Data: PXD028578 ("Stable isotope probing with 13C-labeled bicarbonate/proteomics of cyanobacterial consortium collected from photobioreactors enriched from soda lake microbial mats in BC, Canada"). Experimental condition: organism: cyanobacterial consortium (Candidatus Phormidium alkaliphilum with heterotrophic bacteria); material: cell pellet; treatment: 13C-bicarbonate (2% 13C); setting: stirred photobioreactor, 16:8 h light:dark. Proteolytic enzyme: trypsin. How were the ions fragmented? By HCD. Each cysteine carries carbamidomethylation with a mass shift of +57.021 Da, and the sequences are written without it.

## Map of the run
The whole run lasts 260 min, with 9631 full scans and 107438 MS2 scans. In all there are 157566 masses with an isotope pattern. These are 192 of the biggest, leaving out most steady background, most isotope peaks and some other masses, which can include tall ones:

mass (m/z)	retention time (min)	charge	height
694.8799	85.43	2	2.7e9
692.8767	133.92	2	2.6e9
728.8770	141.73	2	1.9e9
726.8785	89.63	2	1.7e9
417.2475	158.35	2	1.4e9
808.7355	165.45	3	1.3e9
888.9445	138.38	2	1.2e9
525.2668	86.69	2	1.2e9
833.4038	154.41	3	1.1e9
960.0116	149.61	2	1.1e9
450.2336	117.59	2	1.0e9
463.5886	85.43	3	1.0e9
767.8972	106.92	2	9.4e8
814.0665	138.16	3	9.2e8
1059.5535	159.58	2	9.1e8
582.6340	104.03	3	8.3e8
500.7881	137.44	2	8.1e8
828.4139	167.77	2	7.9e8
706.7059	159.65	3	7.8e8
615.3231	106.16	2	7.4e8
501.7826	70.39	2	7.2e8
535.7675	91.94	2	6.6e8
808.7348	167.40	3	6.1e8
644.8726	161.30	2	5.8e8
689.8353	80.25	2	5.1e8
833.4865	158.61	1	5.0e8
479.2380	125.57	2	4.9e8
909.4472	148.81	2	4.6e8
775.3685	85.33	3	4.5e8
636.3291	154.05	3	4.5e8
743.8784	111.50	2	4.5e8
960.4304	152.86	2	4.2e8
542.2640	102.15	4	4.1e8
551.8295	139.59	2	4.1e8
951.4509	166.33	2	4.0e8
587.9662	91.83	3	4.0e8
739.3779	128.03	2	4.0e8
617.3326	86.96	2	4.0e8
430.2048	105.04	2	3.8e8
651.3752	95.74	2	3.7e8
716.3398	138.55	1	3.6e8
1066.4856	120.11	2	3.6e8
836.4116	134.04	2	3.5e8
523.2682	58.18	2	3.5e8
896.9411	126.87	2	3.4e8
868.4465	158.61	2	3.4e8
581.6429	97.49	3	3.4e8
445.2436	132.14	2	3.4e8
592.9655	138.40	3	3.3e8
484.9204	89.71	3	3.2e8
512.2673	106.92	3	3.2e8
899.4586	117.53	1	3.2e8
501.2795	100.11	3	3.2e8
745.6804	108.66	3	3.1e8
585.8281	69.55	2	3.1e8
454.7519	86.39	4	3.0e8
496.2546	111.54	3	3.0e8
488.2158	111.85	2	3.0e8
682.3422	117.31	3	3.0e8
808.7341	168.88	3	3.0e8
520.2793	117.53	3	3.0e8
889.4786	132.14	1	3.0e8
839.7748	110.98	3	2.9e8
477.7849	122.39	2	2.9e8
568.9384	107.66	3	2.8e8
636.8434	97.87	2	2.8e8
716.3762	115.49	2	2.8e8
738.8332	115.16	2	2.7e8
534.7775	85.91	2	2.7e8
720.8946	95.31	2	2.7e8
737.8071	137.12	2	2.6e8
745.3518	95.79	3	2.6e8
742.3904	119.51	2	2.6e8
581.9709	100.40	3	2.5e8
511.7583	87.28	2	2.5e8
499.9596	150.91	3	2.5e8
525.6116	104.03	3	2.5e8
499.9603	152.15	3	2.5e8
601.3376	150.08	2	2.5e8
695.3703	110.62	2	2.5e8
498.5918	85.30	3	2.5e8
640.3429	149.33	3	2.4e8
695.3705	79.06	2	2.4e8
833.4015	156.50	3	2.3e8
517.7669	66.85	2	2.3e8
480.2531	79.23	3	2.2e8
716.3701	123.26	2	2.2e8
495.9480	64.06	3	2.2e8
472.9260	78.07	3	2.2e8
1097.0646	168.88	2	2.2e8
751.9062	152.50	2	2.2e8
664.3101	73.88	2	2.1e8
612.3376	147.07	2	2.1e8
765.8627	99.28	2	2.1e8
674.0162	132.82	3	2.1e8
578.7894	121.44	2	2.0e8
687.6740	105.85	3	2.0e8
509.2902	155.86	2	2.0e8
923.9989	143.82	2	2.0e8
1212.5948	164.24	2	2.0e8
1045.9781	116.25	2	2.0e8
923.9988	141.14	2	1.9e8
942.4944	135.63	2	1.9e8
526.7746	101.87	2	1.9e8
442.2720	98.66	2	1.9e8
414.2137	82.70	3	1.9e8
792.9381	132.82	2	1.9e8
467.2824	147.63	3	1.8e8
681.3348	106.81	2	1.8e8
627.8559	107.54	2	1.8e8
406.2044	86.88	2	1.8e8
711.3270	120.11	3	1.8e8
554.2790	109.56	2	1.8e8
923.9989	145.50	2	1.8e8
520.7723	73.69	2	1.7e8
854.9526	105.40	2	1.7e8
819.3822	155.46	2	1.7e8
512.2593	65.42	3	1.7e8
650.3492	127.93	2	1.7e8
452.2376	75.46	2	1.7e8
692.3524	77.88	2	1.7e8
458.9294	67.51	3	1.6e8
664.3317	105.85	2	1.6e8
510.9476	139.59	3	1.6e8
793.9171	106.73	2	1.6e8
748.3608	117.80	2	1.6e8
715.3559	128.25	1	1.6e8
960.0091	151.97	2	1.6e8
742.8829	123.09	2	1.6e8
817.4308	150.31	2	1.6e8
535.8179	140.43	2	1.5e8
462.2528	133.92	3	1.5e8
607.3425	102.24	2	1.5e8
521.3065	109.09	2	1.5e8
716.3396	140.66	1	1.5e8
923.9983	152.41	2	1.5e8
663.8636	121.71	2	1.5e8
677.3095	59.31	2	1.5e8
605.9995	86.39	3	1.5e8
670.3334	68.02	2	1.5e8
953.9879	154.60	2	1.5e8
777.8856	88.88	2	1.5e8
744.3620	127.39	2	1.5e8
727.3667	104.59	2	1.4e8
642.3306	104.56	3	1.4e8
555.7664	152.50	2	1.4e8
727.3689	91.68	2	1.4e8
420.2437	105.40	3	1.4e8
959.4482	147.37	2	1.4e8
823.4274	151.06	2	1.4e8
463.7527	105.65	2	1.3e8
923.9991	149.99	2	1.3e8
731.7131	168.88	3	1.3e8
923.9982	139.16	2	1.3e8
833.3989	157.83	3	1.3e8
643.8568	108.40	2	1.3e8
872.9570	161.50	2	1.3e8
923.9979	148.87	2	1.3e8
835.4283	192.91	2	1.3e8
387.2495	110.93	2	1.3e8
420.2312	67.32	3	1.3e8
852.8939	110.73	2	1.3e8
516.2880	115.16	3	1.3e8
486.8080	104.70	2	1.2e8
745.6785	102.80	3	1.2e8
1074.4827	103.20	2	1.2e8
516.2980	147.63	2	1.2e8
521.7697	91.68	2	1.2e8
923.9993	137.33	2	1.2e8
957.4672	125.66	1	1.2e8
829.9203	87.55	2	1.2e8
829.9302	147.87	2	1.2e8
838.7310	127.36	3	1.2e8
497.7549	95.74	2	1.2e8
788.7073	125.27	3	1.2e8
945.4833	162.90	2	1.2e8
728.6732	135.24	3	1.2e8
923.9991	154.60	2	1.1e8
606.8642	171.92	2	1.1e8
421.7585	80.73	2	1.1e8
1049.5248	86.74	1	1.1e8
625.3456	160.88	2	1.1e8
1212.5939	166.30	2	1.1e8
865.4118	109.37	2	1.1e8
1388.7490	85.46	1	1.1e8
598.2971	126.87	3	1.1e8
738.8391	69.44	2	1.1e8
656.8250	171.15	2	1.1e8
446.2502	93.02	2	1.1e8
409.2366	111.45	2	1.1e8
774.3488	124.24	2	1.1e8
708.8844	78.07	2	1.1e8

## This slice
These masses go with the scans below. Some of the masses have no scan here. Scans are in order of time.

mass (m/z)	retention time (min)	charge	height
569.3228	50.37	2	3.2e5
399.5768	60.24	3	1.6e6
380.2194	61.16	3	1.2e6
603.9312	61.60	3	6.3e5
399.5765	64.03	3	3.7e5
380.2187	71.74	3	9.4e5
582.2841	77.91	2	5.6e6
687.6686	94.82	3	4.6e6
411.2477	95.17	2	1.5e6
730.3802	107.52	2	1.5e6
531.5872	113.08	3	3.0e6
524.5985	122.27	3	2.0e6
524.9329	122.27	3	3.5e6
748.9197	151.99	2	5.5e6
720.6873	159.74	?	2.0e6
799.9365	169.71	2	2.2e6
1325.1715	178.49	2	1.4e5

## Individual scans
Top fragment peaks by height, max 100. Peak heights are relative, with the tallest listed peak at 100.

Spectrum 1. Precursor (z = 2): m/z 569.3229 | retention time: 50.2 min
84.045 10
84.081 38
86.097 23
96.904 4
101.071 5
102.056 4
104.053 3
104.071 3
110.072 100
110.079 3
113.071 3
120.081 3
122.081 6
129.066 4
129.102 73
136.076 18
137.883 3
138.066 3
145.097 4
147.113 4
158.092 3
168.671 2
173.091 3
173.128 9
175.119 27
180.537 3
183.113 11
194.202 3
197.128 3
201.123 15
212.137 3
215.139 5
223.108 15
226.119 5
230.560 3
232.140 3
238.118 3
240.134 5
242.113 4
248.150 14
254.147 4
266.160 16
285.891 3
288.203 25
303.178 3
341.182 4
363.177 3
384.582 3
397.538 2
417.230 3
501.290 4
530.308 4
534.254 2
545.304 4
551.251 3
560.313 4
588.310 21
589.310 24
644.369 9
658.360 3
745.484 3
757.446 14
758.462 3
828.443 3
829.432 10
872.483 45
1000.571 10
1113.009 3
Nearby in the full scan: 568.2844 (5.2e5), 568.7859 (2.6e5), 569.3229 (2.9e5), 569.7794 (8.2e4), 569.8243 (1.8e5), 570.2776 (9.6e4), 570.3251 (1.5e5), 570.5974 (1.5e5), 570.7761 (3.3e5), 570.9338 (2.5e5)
Candidates, best first:
- HKDLVQEIR (99%)
Identified fragments:
175.119  y1
288.203  y2
545.304  y4
644.369  y5
757.446  y6
872.483  y7
1000.571  y8
266.160  b2
158.092  y1-17
248.150  b2-18
363.177  b3-18
560.313  precursor-18(2+)
84.045  E-18 immonium
84.081  K-17 immonium
86.097  L/I immonium
101.071  Q immonium
102.056  E immonium
110.072  H immonium

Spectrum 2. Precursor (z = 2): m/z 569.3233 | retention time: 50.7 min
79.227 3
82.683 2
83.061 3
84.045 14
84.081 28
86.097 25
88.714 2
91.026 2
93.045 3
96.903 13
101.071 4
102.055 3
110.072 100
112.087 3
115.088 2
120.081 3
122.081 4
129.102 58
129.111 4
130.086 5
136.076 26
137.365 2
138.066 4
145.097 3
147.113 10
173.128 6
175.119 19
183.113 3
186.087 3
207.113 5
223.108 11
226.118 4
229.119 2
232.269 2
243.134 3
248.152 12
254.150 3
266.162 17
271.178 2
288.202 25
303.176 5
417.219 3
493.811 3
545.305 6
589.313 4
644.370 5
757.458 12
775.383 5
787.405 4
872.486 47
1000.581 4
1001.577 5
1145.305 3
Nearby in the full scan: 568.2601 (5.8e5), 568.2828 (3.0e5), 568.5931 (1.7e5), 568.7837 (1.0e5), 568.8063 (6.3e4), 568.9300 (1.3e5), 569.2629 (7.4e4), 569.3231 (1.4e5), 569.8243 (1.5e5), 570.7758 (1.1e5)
The same precursor as scan 1 and at about the same time. Recurring here: scan 1's b2, y1, y2, y4, y5, y6, y7 and y8.
Candidates, best first:
- HKDLVQEIR (99%)
Identified fragments:
175.119  y1
288.202  y2
545.305  y4
644.370  y5
757.458  y6
872.486  y7
1000.581  y8
266.162  b2
271.178  y2-17
248.152  b2-18
229.119  internal DL
243.134  internal EI
84.045  E-18 immonium
84.081  K-17 immonium
86.097  L/I immonium
101.071  Q immonium
102.055  E immonium
110.072  H immonium
112.087  R-17 immonium

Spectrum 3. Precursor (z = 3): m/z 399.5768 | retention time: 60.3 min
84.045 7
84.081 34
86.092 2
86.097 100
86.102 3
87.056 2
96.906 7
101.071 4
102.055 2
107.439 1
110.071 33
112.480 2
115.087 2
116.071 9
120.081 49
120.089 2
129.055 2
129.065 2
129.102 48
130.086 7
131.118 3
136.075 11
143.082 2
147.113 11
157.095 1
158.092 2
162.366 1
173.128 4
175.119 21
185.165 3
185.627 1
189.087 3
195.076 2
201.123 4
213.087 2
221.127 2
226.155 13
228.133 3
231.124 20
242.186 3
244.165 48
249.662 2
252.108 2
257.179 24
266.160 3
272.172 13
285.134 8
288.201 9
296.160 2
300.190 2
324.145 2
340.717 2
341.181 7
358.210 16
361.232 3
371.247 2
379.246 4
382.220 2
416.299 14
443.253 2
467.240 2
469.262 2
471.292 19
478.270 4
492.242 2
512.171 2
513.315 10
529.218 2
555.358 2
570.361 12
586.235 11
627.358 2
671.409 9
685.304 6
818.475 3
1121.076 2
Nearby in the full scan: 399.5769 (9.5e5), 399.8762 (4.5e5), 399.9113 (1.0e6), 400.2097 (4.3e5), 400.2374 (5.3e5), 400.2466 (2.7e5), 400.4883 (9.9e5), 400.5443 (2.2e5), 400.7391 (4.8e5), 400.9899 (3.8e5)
Candidates, best first:
- LKHFTVINPK (99%)
Identified fragments:
147.113  y1
244.165  y2
358.210  y3
471.292  y4
570.361  y5
671.409  y6
818.475  y7
478.270  y8(2+)
242.186  b2
379.246  b3
627.358  b5
129.102  y1-18
130.086  y1-17
226.155  y2-18
341.181  y3-17
469.262  y8-18(2+)
361.232  b3-18
173.128  internal TV-28
201.123  internal TV
228.133  internal IN
266.160  internal KH
285.134  internal HF
84.081  K-17 immonium
86.097  L/I immonium
87.056  N immonium
110.071  H immonium
120.081  F immonium

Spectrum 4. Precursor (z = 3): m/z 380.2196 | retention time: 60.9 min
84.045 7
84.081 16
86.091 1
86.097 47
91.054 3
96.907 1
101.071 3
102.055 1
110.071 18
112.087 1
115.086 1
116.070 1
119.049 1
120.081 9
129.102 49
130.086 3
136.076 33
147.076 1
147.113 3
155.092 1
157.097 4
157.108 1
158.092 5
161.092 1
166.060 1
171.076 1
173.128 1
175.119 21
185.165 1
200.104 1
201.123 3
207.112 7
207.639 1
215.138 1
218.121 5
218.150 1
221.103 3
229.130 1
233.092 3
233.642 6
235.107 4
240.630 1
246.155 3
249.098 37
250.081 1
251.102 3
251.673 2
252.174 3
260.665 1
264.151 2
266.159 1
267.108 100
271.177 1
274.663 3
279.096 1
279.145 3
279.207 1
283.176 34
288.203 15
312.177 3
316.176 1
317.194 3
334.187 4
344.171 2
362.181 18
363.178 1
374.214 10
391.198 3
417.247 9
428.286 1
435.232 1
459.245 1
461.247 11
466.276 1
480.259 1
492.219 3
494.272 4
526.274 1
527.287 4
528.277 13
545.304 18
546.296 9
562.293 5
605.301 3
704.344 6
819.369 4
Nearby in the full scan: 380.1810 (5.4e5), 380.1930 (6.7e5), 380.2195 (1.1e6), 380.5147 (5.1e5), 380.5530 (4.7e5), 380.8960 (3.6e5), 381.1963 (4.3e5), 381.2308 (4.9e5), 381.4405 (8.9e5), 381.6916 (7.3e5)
Candidates, best first:
- HKDLVQEIR as its M+1 isotope (99%)
Identified fragments:
175.119  y1
288.203  y2
417.247  y3
545.304  y4
266.159  b2
494.272  b4
157.108  y1-18
158.092  y1-17
271.177  y2-17
528.277  y4-17
264.151  y4-18(2+)
363.178  b3-18
466.276  a4
84.045  E-18 immonium
84.081  K-17 immonium
86.097  L/I immonium
101.071  Q immonium
102.055  E immonium
110.071  H immonium
112.087  R-17 immonium

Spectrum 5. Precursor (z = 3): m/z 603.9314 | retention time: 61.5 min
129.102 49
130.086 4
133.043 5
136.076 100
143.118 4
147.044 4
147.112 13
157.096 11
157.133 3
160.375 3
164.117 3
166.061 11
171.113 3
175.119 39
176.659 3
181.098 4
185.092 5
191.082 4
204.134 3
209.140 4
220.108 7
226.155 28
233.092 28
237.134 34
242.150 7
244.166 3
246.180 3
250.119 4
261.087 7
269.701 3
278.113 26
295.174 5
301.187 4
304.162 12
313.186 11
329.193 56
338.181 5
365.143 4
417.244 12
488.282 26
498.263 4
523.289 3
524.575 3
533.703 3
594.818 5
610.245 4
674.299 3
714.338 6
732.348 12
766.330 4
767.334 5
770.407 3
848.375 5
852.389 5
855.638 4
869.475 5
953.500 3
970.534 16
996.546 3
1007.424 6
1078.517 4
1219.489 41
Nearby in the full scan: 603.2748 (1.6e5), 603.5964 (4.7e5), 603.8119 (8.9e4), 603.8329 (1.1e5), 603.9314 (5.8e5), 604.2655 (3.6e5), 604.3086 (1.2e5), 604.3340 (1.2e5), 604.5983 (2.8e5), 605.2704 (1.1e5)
Candidates, best first:
- YNSPKPDCDEDAIER as its M+1 isotope (99%)
Identified fragments:
175.119  y1
304.162  y2
417.244  y3
488.282  y4
732.348  y6
1007.424  y8
1219.489  y10
610.245  y10(2+)
674.299  y11(2+)
766.330  y13(2+)
278.113  b2
365.143  b3
714.338  y6-18
261.087  b2-17
250.119  a2
157.096  internal SP-28
185.092  internal SP
226.155  internal PK
295.174  internal SPK-18
313.186  internal SPK
133.043  C(cam) immonium
136.076  Y immonium

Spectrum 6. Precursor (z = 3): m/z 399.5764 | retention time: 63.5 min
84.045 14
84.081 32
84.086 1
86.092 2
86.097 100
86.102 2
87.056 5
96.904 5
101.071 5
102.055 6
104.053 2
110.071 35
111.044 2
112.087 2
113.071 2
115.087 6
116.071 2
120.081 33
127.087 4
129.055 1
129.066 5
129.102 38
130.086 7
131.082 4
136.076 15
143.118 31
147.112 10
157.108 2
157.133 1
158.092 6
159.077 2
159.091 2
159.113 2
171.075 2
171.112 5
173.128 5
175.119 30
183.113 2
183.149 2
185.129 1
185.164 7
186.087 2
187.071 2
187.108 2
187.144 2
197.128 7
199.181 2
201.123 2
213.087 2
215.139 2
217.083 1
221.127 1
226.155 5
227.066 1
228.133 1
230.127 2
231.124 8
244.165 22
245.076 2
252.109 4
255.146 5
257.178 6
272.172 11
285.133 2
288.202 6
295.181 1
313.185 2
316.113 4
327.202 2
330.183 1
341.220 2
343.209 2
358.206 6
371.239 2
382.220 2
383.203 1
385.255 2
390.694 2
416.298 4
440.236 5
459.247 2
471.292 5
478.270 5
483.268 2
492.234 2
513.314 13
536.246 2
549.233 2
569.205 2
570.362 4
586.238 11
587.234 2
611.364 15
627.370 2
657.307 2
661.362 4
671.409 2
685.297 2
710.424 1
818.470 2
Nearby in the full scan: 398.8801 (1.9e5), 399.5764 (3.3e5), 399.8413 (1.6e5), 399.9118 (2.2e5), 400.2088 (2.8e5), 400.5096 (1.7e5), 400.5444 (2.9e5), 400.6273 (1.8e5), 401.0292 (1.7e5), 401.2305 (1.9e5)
The same precursor as scan 3, but 3 min later. Shared peaks include that scan's y1, y2, y3, y4, y5, y6, y7 and y8(2+).
Candidates, best first:
- LKHFTVINPK (99%)
Identified fragments:
147.112  y1
244.165  y2
358.206  y3
471.292  y4
570.362  y5
671.409  y6
818.470  y7
478.270  y8(2+)
627.370  b5
129.102  y1-18
130.086  y1-17
226.155  y2-18
327.202  y6-18(2+)
255.146  b4-17(2+)
84.081  K-17 immonium
86.097  L/I immonium
87.056  N immonium
110.071  H immonium
120.081  F immonium

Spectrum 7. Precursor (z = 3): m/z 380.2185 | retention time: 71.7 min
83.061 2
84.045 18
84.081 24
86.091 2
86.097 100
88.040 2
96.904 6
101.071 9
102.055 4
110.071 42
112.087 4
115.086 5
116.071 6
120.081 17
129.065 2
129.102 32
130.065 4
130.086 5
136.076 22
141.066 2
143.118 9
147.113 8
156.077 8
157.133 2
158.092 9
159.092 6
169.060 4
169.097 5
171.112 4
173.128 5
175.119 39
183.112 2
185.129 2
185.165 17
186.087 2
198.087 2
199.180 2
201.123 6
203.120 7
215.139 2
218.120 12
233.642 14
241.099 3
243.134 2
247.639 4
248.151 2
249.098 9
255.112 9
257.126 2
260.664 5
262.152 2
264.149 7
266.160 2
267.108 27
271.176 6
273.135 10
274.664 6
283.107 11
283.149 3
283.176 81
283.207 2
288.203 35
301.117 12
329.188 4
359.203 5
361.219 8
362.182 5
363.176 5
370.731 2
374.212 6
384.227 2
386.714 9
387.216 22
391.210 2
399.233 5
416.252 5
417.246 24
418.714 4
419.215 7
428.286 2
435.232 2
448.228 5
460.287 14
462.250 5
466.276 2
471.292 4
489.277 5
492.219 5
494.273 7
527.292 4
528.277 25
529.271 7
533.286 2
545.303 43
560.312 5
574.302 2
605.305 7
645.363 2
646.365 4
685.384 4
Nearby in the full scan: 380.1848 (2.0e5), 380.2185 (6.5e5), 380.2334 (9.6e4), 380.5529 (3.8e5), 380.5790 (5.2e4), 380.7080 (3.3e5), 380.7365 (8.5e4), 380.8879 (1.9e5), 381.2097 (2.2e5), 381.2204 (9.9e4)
Candidates, best first:
- HKDLVQEIR as its M+1 isotope (99%)
Identified fragments:
175.119  y1
288.203  y2
417.246  y3
545.303  y4
266.160  b2
494.273  b4
247.639  b4(2+)
158.092  y1-17
271.176  y2-17
399.233  y3-18
527.292  y4-18
528.277  y4-17
264.149  y4-18(2+)
248.151  b2-18
363.176  b3-18
466.276  a4
374.212  precursor-17(3+)
84.045  E-18 immonium
84.081  K-17 immonium
86.097  L/I immonium
88.040  D immonium
101.071  Q immonium
102.055  E immonium
110.071  H immonium
112.087  R-17 immonium

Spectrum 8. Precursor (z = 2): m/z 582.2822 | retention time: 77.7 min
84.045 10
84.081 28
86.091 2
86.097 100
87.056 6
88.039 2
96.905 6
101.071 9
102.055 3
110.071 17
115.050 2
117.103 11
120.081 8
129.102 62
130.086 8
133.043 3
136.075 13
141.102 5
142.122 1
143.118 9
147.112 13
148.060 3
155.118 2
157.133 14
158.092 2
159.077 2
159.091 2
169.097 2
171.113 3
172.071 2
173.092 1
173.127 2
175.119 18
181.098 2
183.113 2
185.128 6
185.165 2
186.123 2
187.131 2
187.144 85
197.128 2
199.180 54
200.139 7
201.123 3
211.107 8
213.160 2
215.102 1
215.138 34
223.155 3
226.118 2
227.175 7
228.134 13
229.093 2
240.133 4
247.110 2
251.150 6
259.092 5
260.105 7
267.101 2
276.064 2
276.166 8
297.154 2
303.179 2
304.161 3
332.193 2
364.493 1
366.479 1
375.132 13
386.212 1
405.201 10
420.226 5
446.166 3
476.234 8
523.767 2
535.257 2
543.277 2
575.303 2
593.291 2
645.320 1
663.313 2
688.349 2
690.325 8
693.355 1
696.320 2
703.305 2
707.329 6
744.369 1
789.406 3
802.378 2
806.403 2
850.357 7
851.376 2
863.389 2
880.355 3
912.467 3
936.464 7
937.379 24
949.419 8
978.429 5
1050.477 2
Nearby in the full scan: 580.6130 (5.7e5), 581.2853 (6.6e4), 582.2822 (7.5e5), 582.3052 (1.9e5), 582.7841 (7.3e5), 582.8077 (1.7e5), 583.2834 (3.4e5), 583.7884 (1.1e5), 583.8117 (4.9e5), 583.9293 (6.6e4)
Candidates, best first:
- LLGGCQDCLK (99%)
Identified fragments:
147.112  y1
420.226  y3
535.257  y4
663.313  y5
880.355  y7
937.379  y8
1050.477  y9
227.175  b2
129.102  y1-18
130.086  y1-17
199.180  a2
228.134  internal LGG
84.045  Q-17 immonium
84.081  K-17 immonium
86.097  L/I immonium
88.039  D immonium
101.071  Q immonium
133.043  C(cam) immonium

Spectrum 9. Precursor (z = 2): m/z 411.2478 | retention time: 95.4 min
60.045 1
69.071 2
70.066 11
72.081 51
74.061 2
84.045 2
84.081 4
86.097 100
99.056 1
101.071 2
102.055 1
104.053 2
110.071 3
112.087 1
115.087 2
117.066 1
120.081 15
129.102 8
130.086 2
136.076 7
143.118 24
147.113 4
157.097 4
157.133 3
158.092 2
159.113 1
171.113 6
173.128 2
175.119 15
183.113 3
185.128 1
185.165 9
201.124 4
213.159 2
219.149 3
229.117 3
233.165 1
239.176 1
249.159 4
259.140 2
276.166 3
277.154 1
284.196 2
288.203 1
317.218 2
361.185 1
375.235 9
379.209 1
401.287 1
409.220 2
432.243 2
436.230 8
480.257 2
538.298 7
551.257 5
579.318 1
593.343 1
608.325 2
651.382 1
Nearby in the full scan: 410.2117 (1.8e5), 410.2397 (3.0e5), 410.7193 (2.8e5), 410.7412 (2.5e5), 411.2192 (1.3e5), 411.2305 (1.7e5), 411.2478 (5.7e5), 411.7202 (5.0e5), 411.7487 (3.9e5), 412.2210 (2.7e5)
Candidates, best first:
- GLLYVTR (95%)
Identified fragments:
175.119  y1
276.166  y2
375.235  y3
538.298  y4
651.382  y5
171.113  b2
284.196  b3
158.092  y1-17
259.140  y2-17
143.118  a2
173.128  internal VT-28
183.113  internal VT-18
201.124  internal VT
249.159  internal LY-28
277.154  internal LY
72.081  V immonium
74.061  T immonium
86.097  L/I immonium
112.087  R-17 immonium
136.076  Y immonium

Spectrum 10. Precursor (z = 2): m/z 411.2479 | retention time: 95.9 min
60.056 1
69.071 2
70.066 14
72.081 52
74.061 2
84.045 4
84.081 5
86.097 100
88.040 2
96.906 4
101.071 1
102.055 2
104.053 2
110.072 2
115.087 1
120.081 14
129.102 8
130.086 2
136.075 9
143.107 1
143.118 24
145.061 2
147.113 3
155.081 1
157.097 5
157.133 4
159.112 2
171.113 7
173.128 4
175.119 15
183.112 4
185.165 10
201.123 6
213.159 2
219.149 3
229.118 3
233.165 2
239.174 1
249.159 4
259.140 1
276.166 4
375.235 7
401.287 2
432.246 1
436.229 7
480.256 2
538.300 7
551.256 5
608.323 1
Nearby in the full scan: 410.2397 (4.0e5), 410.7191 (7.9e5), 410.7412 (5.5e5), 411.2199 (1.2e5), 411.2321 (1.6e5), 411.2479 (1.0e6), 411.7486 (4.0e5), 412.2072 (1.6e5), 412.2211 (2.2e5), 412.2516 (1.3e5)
The same precursor as scan 9. The peaks in common include scan 9's b2, y1, y2, y3 and y4.
Candidates, best first:
- GLLYVTR (98%)
Identified fragments:
175.119  y1
276.166  y2
375.235  y3
538.300  y4
171.113  b2
259.140  y2-17
143.118  a2
173.128  internal VT-28
183.112  internal VT-18
201.123  internal VT
72.081  V immonium
74.061  T immonium
86.097  L/I immonium
136.075  Y immonium

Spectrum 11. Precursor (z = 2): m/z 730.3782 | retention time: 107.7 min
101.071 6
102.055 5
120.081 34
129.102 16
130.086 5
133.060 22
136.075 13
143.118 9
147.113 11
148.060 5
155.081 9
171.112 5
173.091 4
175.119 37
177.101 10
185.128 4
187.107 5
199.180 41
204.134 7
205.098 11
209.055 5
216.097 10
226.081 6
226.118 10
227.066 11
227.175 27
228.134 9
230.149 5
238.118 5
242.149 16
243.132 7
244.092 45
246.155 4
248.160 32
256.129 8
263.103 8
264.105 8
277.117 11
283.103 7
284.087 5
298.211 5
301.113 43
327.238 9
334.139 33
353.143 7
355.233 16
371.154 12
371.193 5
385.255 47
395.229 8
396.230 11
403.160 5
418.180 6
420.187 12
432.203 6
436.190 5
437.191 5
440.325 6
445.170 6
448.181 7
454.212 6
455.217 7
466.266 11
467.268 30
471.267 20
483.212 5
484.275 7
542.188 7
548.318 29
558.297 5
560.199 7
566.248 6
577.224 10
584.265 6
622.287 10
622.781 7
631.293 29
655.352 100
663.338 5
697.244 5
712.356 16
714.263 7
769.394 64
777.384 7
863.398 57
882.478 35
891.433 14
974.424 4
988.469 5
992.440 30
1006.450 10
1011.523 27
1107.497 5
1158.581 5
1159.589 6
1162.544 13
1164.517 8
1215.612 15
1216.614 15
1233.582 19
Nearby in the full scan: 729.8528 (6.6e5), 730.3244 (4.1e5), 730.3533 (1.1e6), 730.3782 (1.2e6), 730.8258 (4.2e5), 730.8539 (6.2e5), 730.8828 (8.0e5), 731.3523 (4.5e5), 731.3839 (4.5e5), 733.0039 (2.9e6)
Candidates, best first:
- ILAGIEPYNQGER (75%)
Identified fragments:
175.119  y1
863.398  y7
432.203  y7(2+)
992.440  y8
1162.544  y10
1233.582  y11
227.175  b2
298.211  b3
355.233  b4
974.424  y8-18
199.180  a2
327.238  a4
101.071  Q immonium
102.055  E immonium
136.075  Y immonium

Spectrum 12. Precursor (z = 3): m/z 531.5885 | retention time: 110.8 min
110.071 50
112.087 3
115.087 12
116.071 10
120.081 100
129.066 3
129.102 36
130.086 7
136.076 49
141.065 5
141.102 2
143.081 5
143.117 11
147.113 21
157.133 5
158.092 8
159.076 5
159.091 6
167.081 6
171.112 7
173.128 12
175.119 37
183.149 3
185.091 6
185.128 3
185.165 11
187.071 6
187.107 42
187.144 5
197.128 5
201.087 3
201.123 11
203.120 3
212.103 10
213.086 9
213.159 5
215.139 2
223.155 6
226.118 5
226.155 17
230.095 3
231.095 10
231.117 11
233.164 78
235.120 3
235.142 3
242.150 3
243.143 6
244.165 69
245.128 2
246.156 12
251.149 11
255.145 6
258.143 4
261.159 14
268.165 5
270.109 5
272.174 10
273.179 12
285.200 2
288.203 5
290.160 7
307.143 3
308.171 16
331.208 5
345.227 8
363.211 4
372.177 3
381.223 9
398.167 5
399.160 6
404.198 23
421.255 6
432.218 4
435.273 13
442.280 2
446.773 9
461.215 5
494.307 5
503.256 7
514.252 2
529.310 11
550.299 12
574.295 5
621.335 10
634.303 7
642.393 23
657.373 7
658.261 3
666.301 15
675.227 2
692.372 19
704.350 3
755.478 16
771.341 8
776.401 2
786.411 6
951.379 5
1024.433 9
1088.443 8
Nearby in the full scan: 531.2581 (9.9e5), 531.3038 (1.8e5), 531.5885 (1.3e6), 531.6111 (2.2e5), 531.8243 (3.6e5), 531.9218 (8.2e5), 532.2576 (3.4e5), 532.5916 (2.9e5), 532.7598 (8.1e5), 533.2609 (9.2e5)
Candidates, best first:
- YGGHENLEAADFLR as its M+1 isotope (95%)
Identified fragments:
175.119  y1
288.203  y2
435.273  y3
550.299  y4
621.335  y5
692.372  y6
658.261  b6
771.341  b7
158.092  y1-17
110.071  H immonium
112.087  R-17 immonium
120.081  F immonium
136.076  Y immonium

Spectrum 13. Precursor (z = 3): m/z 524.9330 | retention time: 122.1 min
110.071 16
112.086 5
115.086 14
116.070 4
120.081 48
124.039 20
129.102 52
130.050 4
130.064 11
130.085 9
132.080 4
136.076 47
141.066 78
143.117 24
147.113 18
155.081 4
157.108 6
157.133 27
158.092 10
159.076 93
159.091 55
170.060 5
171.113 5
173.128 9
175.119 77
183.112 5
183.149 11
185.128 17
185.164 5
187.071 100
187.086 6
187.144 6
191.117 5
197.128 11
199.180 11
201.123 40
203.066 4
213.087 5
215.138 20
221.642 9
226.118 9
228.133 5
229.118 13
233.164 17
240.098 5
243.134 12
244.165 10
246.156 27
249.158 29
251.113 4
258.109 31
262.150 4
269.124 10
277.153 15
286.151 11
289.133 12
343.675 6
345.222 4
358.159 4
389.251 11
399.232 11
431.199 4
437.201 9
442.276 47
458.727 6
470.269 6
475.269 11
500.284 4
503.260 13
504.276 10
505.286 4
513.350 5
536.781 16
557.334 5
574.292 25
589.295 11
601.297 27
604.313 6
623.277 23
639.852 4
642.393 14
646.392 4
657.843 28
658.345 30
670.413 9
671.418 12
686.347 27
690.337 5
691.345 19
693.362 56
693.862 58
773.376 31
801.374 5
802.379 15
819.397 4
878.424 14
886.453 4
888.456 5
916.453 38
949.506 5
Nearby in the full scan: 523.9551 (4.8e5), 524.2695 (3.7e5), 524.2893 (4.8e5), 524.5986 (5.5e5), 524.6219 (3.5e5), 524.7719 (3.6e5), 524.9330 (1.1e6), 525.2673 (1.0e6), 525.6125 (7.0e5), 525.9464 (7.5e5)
Candidates, best first:
- GEALERPPVWMMR as its M+1 isotope (99%)
Identified fragments:
175.119  y1
437.201  y3
623.277  y4
819.397  y6
916.453  y7
458.727  y7(2+)
536.781  y8(2+)
601.297  y9(2+)
657.843  y10(2+)
693.362  y11(2+)
187.071  b2
258.109  b3
949.506  b9
157.108  y1-18
158.092  y1-17
289.133  y2-17
802.379  y6-17
240.098  b3-18
690.337  b12-18(2+)
159.076  a2
399.232  internal LER
470.269  internal ALER
112.086  R-17 immonium
159.091  W immonium
658.345  y10(2+)+i
693.862  y11(2+)+i

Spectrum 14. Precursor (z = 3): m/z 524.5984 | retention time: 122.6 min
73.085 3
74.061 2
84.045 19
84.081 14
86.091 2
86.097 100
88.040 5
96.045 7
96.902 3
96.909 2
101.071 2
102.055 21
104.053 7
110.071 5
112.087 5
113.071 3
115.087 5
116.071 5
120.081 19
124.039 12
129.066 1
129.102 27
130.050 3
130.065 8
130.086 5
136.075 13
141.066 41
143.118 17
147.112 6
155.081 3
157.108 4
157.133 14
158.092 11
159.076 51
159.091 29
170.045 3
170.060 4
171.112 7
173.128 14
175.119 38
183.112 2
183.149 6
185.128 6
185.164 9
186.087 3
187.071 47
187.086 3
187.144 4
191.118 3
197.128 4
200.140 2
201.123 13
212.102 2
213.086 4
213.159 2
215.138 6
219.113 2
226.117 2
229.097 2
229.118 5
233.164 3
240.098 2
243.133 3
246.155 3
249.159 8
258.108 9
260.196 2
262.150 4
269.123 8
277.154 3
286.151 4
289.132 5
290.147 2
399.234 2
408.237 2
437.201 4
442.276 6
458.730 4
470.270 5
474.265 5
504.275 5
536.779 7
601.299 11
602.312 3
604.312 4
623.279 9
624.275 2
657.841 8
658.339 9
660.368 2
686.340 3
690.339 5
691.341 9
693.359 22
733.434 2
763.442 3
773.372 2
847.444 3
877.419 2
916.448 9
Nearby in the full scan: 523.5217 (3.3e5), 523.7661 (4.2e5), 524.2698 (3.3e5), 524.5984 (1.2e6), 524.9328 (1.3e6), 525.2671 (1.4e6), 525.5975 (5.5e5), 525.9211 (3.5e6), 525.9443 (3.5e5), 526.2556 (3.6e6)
Candidates, best first:
- GEALERPPVWMMR (99%)
Identified fragments:
175.119  y1
437.201  y3
623.279  y4
916.448  y7
458.730  y7(2+)
536.779  y8(2+)
601.299  y9(2+)
657.841  y10(2+)
693.359  y11(2+)
187.071  b2
258.108  b3
157.108  y1-18
158.092  y1-17
289.132  y2-17
240.098  b3-18
690.339  b12-18(2+)
159.076  a2
157.133  internal AL-28
185.128  internal AL
197.128  internal PV
215.138  internal LE-28
243.133  internal LE
286.151  internal ER
399.234  internal LER
470.270  internal ALER
84.045  E-18 immonium
86.097  L/I immonium
102.055  E immonium
104.053  M immonium
112.087  R-17 immonium
159.091  W immonium
658.339  y10(2+)+i

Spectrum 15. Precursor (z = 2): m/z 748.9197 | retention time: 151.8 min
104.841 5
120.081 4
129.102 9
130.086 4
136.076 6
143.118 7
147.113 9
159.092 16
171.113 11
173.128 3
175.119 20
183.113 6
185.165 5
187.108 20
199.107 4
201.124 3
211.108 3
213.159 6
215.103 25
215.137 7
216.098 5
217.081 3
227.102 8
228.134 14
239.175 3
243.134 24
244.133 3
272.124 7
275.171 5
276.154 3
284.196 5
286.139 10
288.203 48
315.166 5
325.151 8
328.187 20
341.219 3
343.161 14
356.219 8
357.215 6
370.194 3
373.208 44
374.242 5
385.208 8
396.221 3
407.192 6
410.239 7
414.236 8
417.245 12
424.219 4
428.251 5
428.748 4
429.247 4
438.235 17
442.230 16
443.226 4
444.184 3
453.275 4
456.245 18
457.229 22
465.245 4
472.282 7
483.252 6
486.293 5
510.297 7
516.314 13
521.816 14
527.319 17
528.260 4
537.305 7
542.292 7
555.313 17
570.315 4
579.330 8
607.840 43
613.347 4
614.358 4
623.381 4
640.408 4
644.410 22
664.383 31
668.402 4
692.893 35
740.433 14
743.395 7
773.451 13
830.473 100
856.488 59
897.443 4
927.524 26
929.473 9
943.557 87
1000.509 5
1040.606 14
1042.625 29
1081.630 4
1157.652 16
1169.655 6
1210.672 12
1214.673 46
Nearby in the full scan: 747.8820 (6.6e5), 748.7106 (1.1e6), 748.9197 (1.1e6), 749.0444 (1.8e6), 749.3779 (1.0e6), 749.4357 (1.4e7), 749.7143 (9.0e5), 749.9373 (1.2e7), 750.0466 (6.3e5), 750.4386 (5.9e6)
Candidates, best first:
- DVLELAPNATVVGAK (99%)
Identified fragments:
147.113  y1
275.171  y3
374.242  y4
856.488  y9
428.748  y9(2+)
927.524  y10
1040.606  y11
1169.655  y12
215.103  b2
328.187  b3
457.229  b4
570.315  b5
129.102  y1-18
130.086  y1-17
201.124  y2-17
357.215  y4-17
187.108  a2

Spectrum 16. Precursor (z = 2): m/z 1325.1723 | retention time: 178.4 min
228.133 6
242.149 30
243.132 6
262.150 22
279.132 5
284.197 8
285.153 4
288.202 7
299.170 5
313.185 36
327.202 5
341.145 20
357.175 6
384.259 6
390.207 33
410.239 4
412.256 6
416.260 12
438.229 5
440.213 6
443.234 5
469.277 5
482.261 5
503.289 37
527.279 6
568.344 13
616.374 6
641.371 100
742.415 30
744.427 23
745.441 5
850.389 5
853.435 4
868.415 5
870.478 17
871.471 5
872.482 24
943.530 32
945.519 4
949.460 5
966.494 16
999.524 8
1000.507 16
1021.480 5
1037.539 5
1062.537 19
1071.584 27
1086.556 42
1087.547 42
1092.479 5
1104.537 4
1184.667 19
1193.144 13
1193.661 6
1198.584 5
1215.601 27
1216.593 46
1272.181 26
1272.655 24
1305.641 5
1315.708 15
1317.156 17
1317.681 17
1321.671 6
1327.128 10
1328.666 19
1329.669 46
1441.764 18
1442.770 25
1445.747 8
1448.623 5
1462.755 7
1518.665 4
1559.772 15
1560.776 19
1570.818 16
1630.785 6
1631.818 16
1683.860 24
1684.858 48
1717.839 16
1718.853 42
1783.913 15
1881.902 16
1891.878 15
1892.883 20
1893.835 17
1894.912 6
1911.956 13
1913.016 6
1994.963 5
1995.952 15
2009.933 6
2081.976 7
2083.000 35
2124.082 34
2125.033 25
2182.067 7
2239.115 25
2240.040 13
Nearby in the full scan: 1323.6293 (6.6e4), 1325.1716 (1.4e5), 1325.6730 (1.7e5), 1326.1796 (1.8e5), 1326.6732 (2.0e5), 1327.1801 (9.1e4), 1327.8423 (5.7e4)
Candidates, best first: unknown

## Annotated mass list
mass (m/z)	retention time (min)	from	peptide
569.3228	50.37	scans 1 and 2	HKDLVQEIR
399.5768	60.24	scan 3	LKHFTVINPK
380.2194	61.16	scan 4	HKDLVQEIR as its M+1 isotope
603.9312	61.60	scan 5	YNSPKPDCDEDAIER as its M+1 isotope
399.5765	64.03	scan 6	LKHFTVINPK
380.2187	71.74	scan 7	HKDLVQEIR as its M+1 isotope
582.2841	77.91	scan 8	LLGGCQDCLK
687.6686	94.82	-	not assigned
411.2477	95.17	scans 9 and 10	GLLYVTR
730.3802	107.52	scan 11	ILAGIEPYNQGER (uncertain)
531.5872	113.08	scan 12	YGGHENLEAADFLR as its M+1 isotope
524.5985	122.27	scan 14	GEALERPPVWMMR
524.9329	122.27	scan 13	GEALERPPVWMMR as its M+1 isotope
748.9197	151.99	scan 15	DVLELAPNATVVGAK
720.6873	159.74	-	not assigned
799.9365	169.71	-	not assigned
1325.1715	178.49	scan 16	not assigned